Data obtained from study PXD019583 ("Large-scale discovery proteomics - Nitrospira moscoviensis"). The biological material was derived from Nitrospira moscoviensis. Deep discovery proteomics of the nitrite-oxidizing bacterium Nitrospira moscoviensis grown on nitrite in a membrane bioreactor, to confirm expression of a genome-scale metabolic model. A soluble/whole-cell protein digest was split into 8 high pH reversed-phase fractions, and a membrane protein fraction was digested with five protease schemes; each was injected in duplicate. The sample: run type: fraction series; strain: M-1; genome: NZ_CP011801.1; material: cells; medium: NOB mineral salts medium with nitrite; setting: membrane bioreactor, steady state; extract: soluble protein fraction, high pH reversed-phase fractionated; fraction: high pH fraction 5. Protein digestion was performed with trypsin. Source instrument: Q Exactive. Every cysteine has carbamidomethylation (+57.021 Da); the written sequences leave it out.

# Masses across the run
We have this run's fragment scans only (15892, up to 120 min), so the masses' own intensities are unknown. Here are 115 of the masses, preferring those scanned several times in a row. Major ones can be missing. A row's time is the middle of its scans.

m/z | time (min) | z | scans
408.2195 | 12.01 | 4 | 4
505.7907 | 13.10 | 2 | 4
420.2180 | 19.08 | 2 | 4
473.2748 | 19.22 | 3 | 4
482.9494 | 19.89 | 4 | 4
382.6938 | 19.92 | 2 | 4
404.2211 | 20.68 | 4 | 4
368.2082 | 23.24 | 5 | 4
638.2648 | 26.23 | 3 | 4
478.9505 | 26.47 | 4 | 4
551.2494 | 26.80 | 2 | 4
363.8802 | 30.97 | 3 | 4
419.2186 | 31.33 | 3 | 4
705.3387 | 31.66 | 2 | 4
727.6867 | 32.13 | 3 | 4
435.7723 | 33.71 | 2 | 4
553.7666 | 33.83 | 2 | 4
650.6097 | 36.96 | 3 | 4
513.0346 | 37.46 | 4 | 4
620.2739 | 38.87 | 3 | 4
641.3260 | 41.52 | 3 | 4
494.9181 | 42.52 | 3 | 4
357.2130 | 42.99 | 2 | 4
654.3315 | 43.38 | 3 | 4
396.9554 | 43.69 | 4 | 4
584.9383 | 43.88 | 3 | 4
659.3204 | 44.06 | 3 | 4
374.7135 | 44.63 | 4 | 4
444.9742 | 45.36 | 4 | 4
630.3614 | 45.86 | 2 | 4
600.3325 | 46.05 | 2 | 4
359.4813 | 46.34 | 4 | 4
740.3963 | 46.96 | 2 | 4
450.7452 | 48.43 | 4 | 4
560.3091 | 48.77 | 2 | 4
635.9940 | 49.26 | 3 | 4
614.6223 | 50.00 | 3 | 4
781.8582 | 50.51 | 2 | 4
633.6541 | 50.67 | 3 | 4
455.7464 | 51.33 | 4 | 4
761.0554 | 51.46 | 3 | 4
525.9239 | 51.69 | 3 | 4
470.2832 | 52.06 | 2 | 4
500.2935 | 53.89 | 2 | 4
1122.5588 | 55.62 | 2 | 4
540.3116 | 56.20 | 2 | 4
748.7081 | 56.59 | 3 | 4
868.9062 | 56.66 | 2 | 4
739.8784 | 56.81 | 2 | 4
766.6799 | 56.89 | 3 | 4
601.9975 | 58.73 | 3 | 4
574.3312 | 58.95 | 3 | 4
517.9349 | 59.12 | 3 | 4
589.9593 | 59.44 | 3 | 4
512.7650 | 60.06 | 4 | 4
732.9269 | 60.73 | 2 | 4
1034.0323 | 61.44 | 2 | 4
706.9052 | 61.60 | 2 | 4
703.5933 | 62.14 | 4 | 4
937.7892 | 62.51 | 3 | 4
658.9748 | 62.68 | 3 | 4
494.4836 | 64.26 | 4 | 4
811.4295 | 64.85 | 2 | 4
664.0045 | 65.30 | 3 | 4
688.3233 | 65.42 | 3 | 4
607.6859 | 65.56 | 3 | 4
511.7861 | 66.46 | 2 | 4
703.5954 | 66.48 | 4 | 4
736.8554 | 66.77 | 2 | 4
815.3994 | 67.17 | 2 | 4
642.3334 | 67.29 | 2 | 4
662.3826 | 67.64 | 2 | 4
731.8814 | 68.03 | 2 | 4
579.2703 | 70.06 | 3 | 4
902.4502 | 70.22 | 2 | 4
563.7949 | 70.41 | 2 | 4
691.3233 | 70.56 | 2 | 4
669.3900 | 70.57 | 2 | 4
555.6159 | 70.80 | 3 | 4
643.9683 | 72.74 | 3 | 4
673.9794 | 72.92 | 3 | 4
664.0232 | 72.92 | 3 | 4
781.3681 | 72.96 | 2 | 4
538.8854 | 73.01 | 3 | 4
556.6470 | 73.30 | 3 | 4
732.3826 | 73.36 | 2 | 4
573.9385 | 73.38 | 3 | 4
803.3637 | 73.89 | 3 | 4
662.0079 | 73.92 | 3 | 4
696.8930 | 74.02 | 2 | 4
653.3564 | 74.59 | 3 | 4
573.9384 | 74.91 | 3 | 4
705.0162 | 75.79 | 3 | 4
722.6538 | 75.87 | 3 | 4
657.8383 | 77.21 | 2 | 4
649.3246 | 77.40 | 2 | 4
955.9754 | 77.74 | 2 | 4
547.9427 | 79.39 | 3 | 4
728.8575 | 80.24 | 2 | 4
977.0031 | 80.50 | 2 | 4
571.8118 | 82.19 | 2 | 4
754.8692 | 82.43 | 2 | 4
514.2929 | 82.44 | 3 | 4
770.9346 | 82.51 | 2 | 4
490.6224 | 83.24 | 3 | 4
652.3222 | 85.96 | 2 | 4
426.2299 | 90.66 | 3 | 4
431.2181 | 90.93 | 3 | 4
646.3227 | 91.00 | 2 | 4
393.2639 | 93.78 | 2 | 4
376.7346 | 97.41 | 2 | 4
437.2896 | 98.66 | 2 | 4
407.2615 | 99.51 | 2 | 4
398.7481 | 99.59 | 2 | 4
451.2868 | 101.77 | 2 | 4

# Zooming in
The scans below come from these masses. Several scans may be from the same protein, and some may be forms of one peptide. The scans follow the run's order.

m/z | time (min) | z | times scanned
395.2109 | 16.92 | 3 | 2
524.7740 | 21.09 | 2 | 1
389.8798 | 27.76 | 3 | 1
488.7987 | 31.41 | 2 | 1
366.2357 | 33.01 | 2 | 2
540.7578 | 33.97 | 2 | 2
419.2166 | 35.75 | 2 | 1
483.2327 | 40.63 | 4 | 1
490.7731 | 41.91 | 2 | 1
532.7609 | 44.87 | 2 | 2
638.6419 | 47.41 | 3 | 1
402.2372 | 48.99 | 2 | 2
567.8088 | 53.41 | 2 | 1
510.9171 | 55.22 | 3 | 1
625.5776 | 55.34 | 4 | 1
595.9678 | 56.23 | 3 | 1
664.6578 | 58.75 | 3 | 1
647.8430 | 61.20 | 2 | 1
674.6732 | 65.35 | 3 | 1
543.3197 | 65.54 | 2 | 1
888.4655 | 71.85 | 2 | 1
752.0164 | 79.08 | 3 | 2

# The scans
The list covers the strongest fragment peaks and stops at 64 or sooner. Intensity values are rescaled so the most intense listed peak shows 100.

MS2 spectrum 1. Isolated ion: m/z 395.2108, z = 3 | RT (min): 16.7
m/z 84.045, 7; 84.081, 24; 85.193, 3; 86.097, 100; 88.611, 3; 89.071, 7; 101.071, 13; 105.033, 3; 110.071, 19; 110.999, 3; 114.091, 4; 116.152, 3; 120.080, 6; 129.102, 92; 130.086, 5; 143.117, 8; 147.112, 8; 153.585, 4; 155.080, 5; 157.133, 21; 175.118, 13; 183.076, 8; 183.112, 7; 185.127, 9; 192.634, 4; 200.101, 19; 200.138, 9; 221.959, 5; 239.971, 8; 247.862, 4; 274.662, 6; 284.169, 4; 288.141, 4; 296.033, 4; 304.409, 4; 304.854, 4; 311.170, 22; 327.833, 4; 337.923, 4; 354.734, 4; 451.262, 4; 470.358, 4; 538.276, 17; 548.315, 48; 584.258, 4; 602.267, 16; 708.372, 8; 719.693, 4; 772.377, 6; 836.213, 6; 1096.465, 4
Ion assignments: 84.045 Q-17 immonium, 84.081 K-17 immonium, 86.097 L/I immonium, 101.071 Q immonium, 110.071 H immonium, 129.102 y_1-18, 130.086 y_1-17, 147.112 y_1, 157.133 a_2, 185.127 b_2, 284.169 y_2, 451.262 b_5-18, 602.267 y_6, 708.372 y_8-64, 772.377 y_8
Best hit: LAQVGLGGM[+15.9949]GHK
Confidence: 90%
Close rivals: none in contention

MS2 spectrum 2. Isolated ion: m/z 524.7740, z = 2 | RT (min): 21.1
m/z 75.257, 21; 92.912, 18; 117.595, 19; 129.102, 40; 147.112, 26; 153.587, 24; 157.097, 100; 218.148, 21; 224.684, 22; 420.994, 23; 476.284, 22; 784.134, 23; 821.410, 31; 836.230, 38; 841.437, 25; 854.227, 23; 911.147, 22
Ion assignments: 129.102 a_2, 147.112 y_1, 157.097 b_2, 218.148 y_2, 821.410 y_9
Best hit: VGAGSGGTLMAK
Confidence: 90%
Close rivals: none in contention

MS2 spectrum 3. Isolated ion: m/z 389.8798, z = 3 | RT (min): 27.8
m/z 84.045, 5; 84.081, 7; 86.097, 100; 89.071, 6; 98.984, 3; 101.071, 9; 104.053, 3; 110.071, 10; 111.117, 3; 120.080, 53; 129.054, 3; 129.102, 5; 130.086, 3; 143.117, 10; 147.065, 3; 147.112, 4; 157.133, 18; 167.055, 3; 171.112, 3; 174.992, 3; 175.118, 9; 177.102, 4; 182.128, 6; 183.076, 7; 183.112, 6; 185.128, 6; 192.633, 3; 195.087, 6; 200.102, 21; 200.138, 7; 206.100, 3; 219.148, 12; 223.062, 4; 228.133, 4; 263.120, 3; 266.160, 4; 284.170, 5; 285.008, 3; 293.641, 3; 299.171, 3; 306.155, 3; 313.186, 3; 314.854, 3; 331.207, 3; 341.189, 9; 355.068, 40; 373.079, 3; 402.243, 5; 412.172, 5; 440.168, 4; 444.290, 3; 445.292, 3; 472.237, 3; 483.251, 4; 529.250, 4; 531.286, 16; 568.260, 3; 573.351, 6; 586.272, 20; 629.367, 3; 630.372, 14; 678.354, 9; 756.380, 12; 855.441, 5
Relative to scan 1, the neutral mass is about 15.99 Da lighter. Shared peaks include that scan's b_2, y_1 and y_2. Shifted by that mass: that scan's y_6 to 586.272, y_8 to 756.380.
Ion assignments: 84.045 Q-17 immonium, 84.081 K-17 immonium, 86.097 L/I immonium, 101.071 Q immonium, 104.053 M immonium, 110.071 H immonium, 129.102 y_1-18, 130.086 y_1-17, 147.112 y_1, 157.133 a_2, 185.128 b_2, 228.133 internal GLG, 266.160 y_2-18, 284.170 y_2, 293.641 y_6^2+, 299.171 internal AQV, 313.186 b_3, 341.189 y_3, 472.237 y_4, 529.250 y_5, 586.272 y_6, 756.380 y_8, 855.441 y_9
Best hit: LAQVGLGGMGHK
Confidence: 99%
Close rivals: none in contention

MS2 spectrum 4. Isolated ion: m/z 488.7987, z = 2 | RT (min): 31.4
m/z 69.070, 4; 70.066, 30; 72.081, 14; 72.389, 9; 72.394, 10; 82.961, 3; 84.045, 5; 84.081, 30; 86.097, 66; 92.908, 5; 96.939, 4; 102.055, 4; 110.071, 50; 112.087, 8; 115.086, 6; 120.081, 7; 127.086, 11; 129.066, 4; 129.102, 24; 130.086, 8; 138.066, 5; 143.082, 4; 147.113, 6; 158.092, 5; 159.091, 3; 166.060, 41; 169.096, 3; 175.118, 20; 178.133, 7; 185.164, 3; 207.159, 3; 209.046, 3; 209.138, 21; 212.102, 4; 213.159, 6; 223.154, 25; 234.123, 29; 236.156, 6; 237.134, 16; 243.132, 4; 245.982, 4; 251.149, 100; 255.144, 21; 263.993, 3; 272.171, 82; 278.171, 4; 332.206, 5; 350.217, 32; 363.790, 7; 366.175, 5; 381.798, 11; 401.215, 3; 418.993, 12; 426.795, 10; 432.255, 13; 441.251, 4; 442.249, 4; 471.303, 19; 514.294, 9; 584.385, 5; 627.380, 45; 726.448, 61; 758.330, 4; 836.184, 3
Ion assignments: 70.066 P immonium, 72.081 V immonium, 84.045 E-18 immonium, 86.097 L/I immonium, 102.055 E immonium, 110.071 H immonium, 112.087 R-17 immonium, 158.092 y_1-17, 175.118 y_1, 185.164 internal VI-28, 209.138 internal HV-28, 213.159 internal VI, 223.154 a_2, 237.134 internal HV, 243.132 internal LE, 251.149 b_2, 255.144 y_2-17, 272.171 y_2, 332.206 b_3-18, 350.217 b_3, 401.215 y_3, 432.255 y_7^2+, 514.294 y_4, 627.380 y_5, 726.448 y_6
Best hit: LHVILEPR
Confidence: 99%
Close rivals: none in contention

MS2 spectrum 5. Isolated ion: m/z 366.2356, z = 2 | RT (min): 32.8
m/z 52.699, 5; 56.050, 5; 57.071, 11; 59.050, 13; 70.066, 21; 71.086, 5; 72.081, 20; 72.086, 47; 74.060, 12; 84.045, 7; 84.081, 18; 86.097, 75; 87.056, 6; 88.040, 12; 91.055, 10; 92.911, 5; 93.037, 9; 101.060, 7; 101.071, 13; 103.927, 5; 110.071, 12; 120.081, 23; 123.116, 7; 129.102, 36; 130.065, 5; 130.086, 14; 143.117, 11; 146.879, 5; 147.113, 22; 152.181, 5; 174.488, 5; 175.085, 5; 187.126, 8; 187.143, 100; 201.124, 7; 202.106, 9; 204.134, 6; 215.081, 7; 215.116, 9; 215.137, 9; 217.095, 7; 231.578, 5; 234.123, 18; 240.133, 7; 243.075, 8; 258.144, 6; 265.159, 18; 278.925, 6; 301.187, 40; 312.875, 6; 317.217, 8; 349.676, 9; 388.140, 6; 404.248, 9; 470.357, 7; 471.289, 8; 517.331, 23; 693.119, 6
Ion assignments: 74.060 a_1, 84.081 K-17 immonium, 86.097 L/I immonium, 129.102 y_1-18, 130.086 y_1-17, 147.113 y_1, 187.143 a_2, 215.137 b_2, 240.133 internal LSG-18, 258.144 internal LSG, 317.217 y_3, 404.248 y_4, 517.331 y_5
Best hit: TILSGLK
Confidence: 50%
Close rivals: TIISIGK (prob. 10%)

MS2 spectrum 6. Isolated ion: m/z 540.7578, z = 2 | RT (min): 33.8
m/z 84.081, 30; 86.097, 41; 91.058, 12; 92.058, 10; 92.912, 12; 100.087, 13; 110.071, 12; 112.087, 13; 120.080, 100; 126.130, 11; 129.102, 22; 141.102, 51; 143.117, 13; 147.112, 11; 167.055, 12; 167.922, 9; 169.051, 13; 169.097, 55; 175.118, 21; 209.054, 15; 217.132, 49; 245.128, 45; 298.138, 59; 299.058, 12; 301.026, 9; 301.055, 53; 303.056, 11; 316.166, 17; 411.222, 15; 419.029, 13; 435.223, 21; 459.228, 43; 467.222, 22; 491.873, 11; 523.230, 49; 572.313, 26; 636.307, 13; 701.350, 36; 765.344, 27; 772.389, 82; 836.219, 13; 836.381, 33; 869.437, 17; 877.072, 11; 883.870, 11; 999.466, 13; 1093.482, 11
Ion assignments: 86.097 L/I immonium, 112.087 R-17 immonium, 120.080 F immonium, 175.118 y_1, 217.132 a_2, 245.128 b_2, 298.138 internal PAE, 316.166 b_3, 411.222 internal PAEL, 435.223 y_9-64^2+, 459.228 y_5-64, 467.222 y_9^2+, 523.230 y_5, 572.313 y_6-64, 636.307 y_6, 701.350 y_7-64, 765.344 y_7, 772.389 y_8-64, 836.381 y_8, 869.437 y_9-64
Best hit: FPAELSGGM[+15.9949]R
Confidence: 99%
Close rivals: none in contention

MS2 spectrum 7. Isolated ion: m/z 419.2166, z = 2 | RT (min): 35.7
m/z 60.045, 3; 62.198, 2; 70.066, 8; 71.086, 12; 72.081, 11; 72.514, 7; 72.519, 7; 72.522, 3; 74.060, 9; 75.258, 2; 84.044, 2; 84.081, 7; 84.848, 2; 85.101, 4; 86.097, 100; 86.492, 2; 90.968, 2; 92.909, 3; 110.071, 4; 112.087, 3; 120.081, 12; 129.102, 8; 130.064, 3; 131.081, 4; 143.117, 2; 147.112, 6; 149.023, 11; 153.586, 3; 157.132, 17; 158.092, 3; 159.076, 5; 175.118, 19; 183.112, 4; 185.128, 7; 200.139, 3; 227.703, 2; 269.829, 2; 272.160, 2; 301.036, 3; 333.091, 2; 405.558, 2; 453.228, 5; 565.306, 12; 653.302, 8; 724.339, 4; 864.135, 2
Ion assignments: 84.044 E-18 immonium, 86.097 L/I immonium, 112.087 R-17 immonium, 120.081 F immonium, 157.132 a_2, 158.092 y_1-17, 175.118 y_1, 185.128 b_2, 453.228 y_3, 653.302 y_5, 724.339 y_6
Best hit: LAAEFMR
Confidence: 90%
Close rivals: none in contention

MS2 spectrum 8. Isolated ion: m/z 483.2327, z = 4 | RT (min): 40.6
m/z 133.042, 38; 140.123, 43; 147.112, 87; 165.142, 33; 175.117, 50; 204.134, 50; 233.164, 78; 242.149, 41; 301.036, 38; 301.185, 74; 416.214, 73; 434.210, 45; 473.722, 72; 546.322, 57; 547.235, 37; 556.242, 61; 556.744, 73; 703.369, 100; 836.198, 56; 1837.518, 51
Ion assignments: 133.042 C(cam) immonium, 147.112 y_1, 204.134 y_2, 416.214 y_4-17, 473.722 b_8-18^2+, 546.322 y_5, 547.235 b_9-18^2+, 556.242 b_9^2+, 556.744 b_9^2+ iso1
Best hit: EDSRPHELM[+15.9949]LCLQTGK
Confidence: 90%
Close rivals: none in contention

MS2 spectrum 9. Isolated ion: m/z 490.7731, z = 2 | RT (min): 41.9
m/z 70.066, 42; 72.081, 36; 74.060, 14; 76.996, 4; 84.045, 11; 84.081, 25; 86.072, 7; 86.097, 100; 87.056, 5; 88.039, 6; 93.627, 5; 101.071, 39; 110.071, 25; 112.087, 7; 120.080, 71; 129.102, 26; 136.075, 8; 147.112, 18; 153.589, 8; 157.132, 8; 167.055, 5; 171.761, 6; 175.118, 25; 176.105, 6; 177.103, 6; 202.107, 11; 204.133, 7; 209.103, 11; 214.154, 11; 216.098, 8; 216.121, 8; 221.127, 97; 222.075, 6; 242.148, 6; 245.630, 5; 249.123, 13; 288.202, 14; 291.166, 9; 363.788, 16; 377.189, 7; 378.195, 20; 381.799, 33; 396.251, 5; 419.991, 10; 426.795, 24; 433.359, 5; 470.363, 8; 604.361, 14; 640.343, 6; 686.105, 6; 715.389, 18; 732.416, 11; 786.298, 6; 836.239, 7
Ion assignments: 74.060 a_1, 84.045 Q-17 immonium, 84.081 K-17 immonium, 86.097 L/I immonium, 101.071 Q immonium, 120.080 F immonium, 129.102 y_1-18, 147.112 y_1, 204.133 y_2, 214.154 internal QL-28, 221.127 a_2, 242.148 internal QL, 249.123 b_2, 291.166 y_3, 377.189 b_3, 378.195 y_4, 604.361 y_6, 715.389 y_7-17, 732.416 y_7
Best hit: TFQLLSSGK
Confidence: 99%
Close rivals: none in contention

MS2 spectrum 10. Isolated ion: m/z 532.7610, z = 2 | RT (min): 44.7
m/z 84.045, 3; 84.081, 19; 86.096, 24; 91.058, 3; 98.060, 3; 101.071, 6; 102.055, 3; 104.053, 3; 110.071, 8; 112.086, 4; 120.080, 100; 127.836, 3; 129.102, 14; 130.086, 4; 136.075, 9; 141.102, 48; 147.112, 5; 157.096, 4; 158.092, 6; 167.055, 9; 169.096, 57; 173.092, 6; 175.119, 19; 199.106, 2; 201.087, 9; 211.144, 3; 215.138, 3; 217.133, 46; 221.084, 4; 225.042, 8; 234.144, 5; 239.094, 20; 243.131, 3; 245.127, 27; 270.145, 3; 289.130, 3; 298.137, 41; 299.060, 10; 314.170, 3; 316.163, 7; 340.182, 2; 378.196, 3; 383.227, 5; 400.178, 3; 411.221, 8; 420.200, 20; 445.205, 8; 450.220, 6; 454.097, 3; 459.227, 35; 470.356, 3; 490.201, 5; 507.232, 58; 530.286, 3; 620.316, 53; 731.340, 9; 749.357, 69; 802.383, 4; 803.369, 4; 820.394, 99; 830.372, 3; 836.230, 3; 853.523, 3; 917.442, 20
Relative to scan 6, this peptide measures about 15.99 Da lighter. Shared peaks include scan 6's b_2, b_3 and y_1. Shifted by that mass, divided by the ion's charge: scan 6's y_5 to 507.232, y_6 to 620.316, y_7 to 749.357, y_8 to 820.394, y_9^2+ to 459.227.
Ion assignments: 84.045 E-18 immonium, 86.096 L/I immonium, 102.055 E immonium, 104.053 M immonium, 112.086 R-17 immonium, 120.080 F immonium, 141.102 internal PA-28, 158.092 y_1-17, 169.096 internal PA, 173.092 internal AE-28, 175.119 y_1, 201.087 internal AE, 215.138 internal EL-28, 217.133 a_2, 243.131 internal EL, 245.127 b_2, 289.130 y_2-17, 298.137 internal PAE, 314.170 internal AEL, 316.163 b_3, 411.221 internal PAEL, 420.200 y_4, 445.205 b_4, 450.220 y_9-18^2+, 459.227 y_9^2+, 490.201 y_5-17, 507.232 y_5, 620.316 y_6, 731.340 y_7-18, 749.357 y_7, 802.383 y_8-18, 803.369 y_8-17, 820.394 y_8, 917.442 y_9
Best hit: FPAELSGGMR
Confidence: 99%
Close rivals: none in contention

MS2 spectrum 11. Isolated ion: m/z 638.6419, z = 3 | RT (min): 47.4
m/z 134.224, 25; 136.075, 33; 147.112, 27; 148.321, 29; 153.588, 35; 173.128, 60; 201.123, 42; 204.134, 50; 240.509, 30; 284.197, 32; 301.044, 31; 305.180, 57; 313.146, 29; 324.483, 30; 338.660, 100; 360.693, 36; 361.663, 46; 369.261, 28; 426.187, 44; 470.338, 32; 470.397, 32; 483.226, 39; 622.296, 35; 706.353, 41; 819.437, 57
Ion assignments: 147.112 y_1, 204.134 y_2, 305.180 y_3, 361.663 b_6^2+, 426.187 b_7^2+, 706.353 y_6, 819.437 y_7
Best hit: EDSRPHELMLCLQTGK
Confidence: 90%
Close rivals: none in contention

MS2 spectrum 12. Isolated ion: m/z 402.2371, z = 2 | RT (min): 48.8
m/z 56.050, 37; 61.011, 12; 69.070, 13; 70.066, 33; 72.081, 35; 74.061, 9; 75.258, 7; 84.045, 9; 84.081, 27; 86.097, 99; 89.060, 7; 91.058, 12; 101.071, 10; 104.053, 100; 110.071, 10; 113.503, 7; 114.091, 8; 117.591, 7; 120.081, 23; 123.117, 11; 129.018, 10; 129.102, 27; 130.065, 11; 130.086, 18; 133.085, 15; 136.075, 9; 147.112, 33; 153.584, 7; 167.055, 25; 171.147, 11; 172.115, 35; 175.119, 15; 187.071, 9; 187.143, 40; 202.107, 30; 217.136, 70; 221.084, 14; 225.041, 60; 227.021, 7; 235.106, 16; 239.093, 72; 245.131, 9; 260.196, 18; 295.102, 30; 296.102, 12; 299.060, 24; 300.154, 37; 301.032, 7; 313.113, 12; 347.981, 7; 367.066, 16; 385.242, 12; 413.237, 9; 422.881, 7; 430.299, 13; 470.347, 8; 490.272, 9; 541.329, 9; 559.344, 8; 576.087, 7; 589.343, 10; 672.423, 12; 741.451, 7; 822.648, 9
Ion assignments: 84.045 E-18 immonium, 84.081 K-17 immonium, 86.097 L/I immonium, 104.053 M immonium, 129.102 y_1-18, 130.086 y_1-17, 147.112 y_1, 217.136 a_2, 245.131 b_2, 260.196 y_2, 300.154 internal LEG, 413.237 internal LEGL, 430.299 y_4, 541.329 y_5-18, 559.344 y_5, 672.423 y_6
Best hit: MLEGLIK
Confidence: 98%
Close rivals: none in contention

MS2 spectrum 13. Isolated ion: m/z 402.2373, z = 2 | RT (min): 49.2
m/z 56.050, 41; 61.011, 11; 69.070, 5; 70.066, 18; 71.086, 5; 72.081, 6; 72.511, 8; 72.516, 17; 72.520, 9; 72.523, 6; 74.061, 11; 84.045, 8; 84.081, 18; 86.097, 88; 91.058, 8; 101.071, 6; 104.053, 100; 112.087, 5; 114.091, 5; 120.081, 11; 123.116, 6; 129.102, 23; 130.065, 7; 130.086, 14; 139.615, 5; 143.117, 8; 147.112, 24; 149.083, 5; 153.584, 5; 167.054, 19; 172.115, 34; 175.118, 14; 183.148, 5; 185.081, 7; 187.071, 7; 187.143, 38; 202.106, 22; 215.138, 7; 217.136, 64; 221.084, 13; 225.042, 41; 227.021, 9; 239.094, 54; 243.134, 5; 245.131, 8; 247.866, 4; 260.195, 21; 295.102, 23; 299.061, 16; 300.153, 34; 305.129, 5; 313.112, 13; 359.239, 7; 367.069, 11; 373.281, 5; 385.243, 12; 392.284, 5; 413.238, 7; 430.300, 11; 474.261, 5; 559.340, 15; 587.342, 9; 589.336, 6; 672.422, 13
Same precursor as scan 12 and at about the same time. Recurring here: that scan's b_2, y_1, y_2, y_4, y_5 and y_6.
Ion assignments: 84.045 E-18 immonium, 84.081 K-17 immonium, 86.097 L/I immonium, 104.053 M immonium, 129.102 y_1-18, 130.086 y_1-17, 147.112 y_1, 217.136 a_2, 245.131 b_2, 260.195 y_2, 300.153 internal LEG, 373.281 y_3, 413.238 internal LEGL, 430.300 y_4, 559.340 y_5, 672.422 y_6
Best hit: MLEGLIK
Confidence: 99%
Close rivals: none in contention

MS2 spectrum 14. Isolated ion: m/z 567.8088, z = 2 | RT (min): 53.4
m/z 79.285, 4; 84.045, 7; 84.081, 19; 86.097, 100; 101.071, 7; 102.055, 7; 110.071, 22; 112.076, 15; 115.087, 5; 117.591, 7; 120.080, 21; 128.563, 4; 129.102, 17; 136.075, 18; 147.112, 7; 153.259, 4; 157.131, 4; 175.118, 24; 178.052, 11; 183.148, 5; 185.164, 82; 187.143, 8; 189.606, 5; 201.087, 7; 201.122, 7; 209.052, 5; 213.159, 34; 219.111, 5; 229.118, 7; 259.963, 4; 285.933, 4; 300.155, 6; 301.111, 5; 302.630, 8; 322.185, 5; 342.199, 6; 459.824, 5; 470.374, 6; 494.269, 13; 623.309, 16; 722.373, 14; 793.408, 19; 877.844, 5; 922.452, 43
Ion assignments: 84.045 E-18 immonium, 86.097 L/I immonium, 102.055 E immonium, 120.080 F immonium, 175.118 y_1, 185.164 a_2, 201.087 internal EA, 201.122 internal VE-28, 213.159 b_2, 219.111 internal AF, 229.118 internal VE, 300.155 internal VEA, 322.185 y_2, 342.199 b_3, 494.269 y_4, 623.309 y_5, 722.373 y_6, 793.408 y_7, 922.452 y_8
Best hit: LVEAVETAFR
Confidence: 99%
Close rivals: none in contention

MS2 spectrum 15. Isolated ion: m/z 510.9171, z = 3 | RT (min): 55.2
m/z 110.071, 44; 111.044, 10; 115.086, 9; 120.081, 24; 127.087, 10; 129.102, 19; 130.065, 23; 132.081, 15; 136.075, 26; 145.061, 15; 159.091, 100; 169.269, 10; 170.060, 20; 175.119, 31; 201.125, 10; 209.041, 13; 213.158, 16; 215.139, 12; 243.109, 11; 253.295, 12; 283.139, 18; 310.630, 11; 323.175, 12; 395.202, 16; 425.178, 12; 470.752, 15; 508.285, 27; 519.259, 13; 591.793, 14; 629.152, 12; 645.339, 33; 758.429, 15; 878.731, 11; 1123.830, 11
Ion assignments: 110.071 H immonium, 136.075 Y immonium, 145.061 b_2, 159.091 W immonium, 175.119 y_1, 243.109 internal NQ, 323.175 y_5^2+, 395.202 y_3, 470.752 y_8-17^2+, 508.285 y_4, 645.339 y_5, 758.429 y_6
Best hit: SGWENQAIHLYGR
Confidence: 99%
Close rivals: none in contention

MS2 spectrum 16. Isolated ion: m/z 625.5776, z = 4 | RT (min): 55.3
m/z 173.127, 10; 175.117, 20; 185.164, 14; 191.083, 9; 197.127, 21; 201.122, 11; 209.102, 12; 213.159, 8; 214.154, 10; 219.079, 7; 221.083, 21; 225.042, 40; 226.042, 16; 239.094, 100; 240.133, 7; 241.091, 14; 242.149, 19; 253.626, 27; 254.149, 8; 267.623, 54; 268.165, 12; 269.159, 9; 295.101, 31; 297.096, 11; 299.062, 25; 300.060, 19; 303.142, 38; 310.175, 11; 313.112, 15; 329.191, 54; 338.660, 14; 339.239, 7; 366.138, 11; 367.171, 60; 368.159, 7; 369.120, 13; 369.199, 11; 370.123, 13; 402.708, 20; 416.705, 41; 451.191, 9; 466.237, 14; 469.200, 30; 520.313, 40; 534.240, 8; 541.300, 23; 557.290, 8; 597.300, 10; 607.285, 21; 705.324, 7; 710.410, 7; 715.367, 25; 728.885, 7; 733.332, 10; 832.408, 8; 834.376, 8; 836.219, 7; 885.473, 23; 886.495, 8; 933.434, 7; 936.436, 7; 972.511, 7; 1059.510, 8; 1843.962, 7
Ion assignments: 209.102 b_2, 267.623 b_5^2+, 303.142 b_6^2+, 310.175 y_2, 338.660 b_7^2+, 367.171 b_8^2+, 416.705 b_9^2+, 466.237 b_10^2+, 520.313 y_4, 534.240 b_5, 557.290 b_12-18^2+, 733.332 b_8, 832.408 b_9, 972.511 y_8
Best hit: HASTHAAGVVISEGPLTDHVPLYK
Confidence: 90%
Close rivals: none in contention
Likely also present: AVPVGIGTLDPGR, charge 2, m/z 626.35; its peaks: 175.117 y_1, 268.165 b_3, 329.191 y_3, 715.367 y_7, 885.473 y_9

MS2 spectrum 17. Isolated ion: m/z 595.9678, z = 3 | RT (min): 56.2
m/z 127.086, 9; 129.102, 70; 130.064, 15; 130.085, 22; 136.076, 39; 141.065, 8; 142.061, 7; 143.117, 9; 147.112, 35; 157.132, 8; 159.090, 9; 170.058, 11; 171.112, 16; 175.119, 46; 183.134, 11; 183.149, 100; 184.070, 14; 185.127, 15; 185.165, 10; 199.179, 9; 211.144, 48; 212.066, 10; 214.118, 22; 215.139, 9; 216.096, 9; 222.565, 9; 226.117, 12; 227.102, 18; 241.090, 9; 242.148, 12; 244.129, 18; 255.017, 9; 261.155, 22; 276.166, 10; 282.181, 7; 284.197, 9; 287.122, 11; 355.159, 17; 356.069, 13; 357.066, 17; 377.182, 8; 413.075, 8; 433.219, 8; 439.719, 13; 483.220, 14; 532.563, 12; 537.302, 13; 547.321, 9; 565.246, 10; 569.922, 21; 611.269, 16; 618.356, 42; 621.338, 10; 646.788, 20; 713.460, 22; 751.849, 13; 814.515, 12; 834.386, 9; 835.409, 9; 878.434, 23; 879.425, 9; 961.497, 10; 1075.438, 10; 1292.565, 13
Ion assignments: 129.102 y_1-18, 130.085 y_1-17, 136.076 Y immonium, 143.117 a_2, 147.112 y_1, 171.112 b_2, 242.148 internal LAG, 244.129 y_2-17, 261.155 y_2, 282.181 internal PLA, 284.197 b_3, 537.302 y_4, 611.269 y_10^2+, 646.788 y_11^2+, 751.849 y_13^2+, 834.386 y_6, 1292.565 y_11
Best hit: LGIPLAGTNDCHYLNK
Confidence: 99%
Close rivals: none in contention

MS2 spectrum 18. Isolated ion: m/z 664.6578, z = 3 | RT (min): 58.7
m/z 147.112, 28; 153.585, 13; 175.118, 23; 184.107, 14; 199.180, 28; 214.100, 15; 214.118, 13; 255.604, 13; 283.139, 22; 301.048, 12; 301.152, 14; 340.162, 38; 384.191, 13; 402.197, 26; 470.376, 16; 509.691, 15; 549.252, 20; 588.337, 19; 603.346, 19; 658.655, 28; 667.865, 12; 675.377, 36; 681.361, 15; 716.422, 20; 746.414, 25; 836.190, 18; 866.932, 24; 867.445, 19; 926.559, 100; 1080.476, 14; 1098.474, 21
Ion assignments: 175.118 y_1, 301.152 internal ATAG, 549.252 b_9-18^2+, 658.655 prec-18^3+, 675.377 y_7, 746.414 y_8, 866.932 y_16^2+, 1098.474 b_9-17
Best hit: QMEEIRAEQMASATAGLR
Confidence: 90%
Close rivals: none in contention

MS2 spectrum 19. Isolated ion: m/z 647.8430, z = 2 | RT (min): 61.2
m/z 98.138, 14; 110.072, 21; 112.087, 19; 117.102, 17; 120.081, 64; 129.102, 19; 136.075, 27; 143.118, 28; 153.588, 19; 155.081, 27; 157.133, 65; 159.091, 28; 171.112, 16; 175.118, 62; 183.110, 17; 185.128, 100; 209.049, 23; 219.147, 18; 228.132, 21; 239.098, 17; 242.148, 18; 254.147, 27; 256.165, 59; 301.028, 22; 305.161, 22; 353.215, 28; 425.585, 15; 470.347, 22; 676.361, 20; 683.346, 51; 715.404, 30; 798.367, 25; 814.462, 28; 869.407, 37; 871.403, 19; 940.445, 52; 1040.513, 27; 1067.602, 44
Ion assignments: 112.087 R-17 immonium, 136.075 Y immonium, 143.118 internal AV-28, 157.133 a_2, 171.112 internal AV, 175.118 y_1, 185.128 b_2, 242.148 internal AVA, 256.165 b_3, 683.346 y_5, 798.367 y_6, 869.407 y_7, 940.445 y_8
Best hit: ALAVAADYMITR
Confidence: 99%
Close rivals: none in contention

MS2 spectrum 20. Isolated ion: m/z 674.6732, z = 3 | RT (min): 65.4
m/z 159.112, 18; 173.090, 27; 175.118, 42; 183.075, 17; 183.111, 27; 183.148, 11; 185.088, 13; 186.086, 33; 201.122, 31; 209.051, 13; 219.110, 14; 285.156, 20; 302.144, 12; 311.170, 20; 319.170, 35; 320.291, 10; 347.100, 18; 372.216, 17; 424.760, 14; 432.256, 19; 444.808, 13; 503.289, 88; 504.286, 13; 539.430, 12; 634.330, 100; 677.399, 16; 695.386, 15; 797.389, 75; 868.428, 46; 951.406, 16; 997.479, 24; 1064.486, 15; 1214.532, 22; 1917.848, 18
Ion assignments: 173.090 a_2, 175.118 y_1, 183.075 b_2-18, 302.144 y_3-17, 319.170 y_3, 347.100 internal GCE, 432.256 y_4, 503.289 y_5, 634.330 y_6, 677.399 b_7-18, 797.389 y_7, 868.428 y_8, 997.479 y_9, 1214.532 y_11
Best hit: EAGVKPIIGCEAYMALGSR
Confidence: 99%
Close rivals: none in contention

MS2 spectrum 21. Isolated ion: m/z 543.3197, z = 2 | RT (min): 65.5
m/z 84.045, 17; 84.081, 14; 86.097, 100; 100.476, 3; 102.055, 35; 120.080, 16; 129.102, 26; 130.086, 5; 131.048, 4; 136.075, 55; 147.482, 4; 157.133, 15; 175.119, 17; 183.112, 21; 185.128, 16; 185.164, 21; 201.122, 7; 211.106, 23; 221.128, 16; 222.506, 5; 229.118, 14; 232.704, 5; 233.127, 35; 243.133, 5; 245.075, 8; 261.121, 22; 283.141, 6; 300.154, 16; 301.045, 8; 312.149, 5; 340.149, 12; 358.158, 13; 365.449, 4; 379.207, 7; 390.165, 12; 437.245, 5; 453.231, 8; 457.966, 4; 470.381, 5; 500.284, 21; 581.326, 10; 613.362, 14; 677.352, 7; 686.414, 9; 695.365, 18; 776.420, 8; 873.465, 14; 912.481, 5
Ion assignments: 86.097 L/I immonium, 136.075 Y immonium, 175.119 y_1, 185.164 a_2, 437.245 y_7^2+, 500.284 y_4, 613.362 y_5, 776.420 y_6
Best hit: VLPYLPLDR
Confidence: 99%
Close rivals: none in contention

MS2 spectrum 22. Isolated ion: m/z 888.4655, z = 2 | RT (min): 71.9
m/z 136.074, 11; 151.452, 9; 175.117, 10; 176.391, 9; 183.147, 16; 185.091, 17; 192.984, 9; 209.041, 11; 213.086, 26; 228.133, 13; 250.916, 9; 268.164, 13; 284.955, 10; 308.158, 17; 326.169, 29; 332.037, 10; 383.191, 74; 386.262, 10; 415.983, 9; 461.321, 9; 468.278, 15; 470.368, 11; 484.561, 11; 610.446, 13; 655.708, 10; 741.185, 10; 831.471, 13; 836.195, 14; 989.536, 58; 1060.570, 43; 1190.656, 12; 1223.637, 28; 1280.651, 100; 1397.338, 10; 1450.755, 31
Ion assignments: 136.074 Y immonium, 175.117 y_1, 185.091 a_2, 213.086 b_2, 228.133 internal VQ, 268.164 internal PLG, 308.158 b_3-18, 326.169 b_3, 383.191 b_4, 831.471 y_8, 989.536 y_10, 1060.570 y_11, 1223.637 y_12, 1280.651 y_13, 1450.755 y_15
Best hit: DPLGIGYAGTGVQTSLAR
Confidence: 99%
Close rivals: none in contention

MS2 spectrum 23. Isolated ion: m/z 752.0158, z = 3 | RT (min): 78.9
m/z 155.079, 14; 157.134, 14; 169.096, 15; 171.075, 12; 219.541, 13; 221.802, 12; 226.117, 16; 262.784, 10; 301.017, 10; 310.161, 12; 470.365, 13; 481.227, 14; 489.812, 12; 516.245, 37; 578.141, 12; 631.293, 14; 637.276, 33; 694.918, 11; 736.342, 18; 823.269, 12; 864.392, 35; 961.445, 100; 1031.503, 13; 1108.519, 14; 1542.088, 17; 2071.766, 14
Ion assignments: 155.079 internal PG, 169.096 internal AP, 171.075 b_2-18, 226.117 internal PGA, 481.227 y_9^2+, 516.245 internal PAFAE, 631.293 b_6, 637.276 y_5, 736.342 y_6, 864.392 y_8, 961.445 y_9, 1108.519 y_10
Best hit: STEEIAPAFAEFPGAVSNTCR
Confidence: 90%
Close rivals: none in contention

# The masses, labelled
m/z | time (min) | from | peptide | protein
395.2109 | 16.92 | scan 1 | LAQVGLGGM[+15.9949]GHK | yrbF
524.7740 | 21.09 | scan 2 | VGAGSGGTLMAK | pal
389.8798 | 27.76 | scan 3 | LAQVGLGGMGHK | yrbF
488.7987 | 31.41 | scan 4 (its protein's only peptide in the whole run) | LHVILEPR | Uncharacterized protein (A0A0K2G7H2) (rests on one peptide)
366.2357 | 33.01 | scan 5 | TILSGLK (uncertain) | Lipoprotein (A0A0K2GAC5), if the peptide is right
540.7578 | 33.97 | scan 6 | FPAELSGGM[+15.9949]R | yrbF
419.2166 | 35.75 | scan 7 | LAAEFMR | pstS
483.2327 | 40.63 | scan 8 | EDSRPHELM[+15.9949]LCLQTGK | dnaE
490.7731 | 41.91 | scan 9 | TFQLLSSGK | dnaE
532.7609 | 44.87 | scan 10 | FPAELSGGMR | yrbF
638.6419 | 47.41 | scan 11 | EDSRPHELMLCLQTGK | dnaE
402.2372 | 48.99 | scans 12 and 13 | MLEGLIK | dnaE
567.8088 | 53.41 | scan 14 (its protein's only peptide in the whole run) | LVEAVETAFR | uvrA (rests on one peptide)
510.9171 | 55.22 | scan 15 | SGWENQAIHLYGR | pstS
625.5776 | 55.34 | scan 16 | HASTHAAGVVISEGPLTDHVPLYK | dnaE
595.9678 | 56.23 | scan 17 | LGIPLAGTNDCHYLNK | dnaE
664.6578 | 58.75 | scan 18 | QMEEIRAEQMASATAGLR | pal
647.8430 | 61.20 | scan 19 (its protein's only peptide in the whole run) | ALAVAADYMITR | ispB (rests on one peptide)
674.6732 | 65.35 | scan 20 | EAGVKPIIGCEAYMALGSR | dnaE
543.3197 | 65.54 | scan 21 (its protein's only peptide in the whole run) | VLPYLPLDR | hflK (rests on one peptide)
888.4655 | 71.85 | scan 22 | DPLGIGYAGTGVQTSLAR | pstS
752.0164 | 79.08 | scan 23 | STEEIAPAFAEFPGAVSNTCR | dnaE

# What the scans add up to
- Scans 1, 3, 6 and 10: 2 peptides of Toluene transporter subunit: ATP-binding component of ABC superfamily (yrbF, A0A0K2G874). These scans cover residues 122-143 of its 252 residues.
- Scans 2 and 18: 2 peptides of Peptidoglycan-associated protein (pal, A0A0K2GHI3). These scans cover residues 101-112 and 121-138 of its 246 residues.
- Scans 7, 15 and 22: 3 peptides of Phosphate ABC transporter, periplasmic phosphate-binding protein (pstS, A0A0K2GC49). These scans cover residues 75-81, 204-216 and 256-273 of its 370 residues.
- Scans 8, 9, 11, 12, 13, 16, 17, 20 and 23: 7 peptides of DNA polymerase III subunit alpha (dnaE, A0A0K2GC83). These scans cover residues 58-76, 200-231, 250-270, 511-534, 597-605 and 871-877 of its 1153 residues.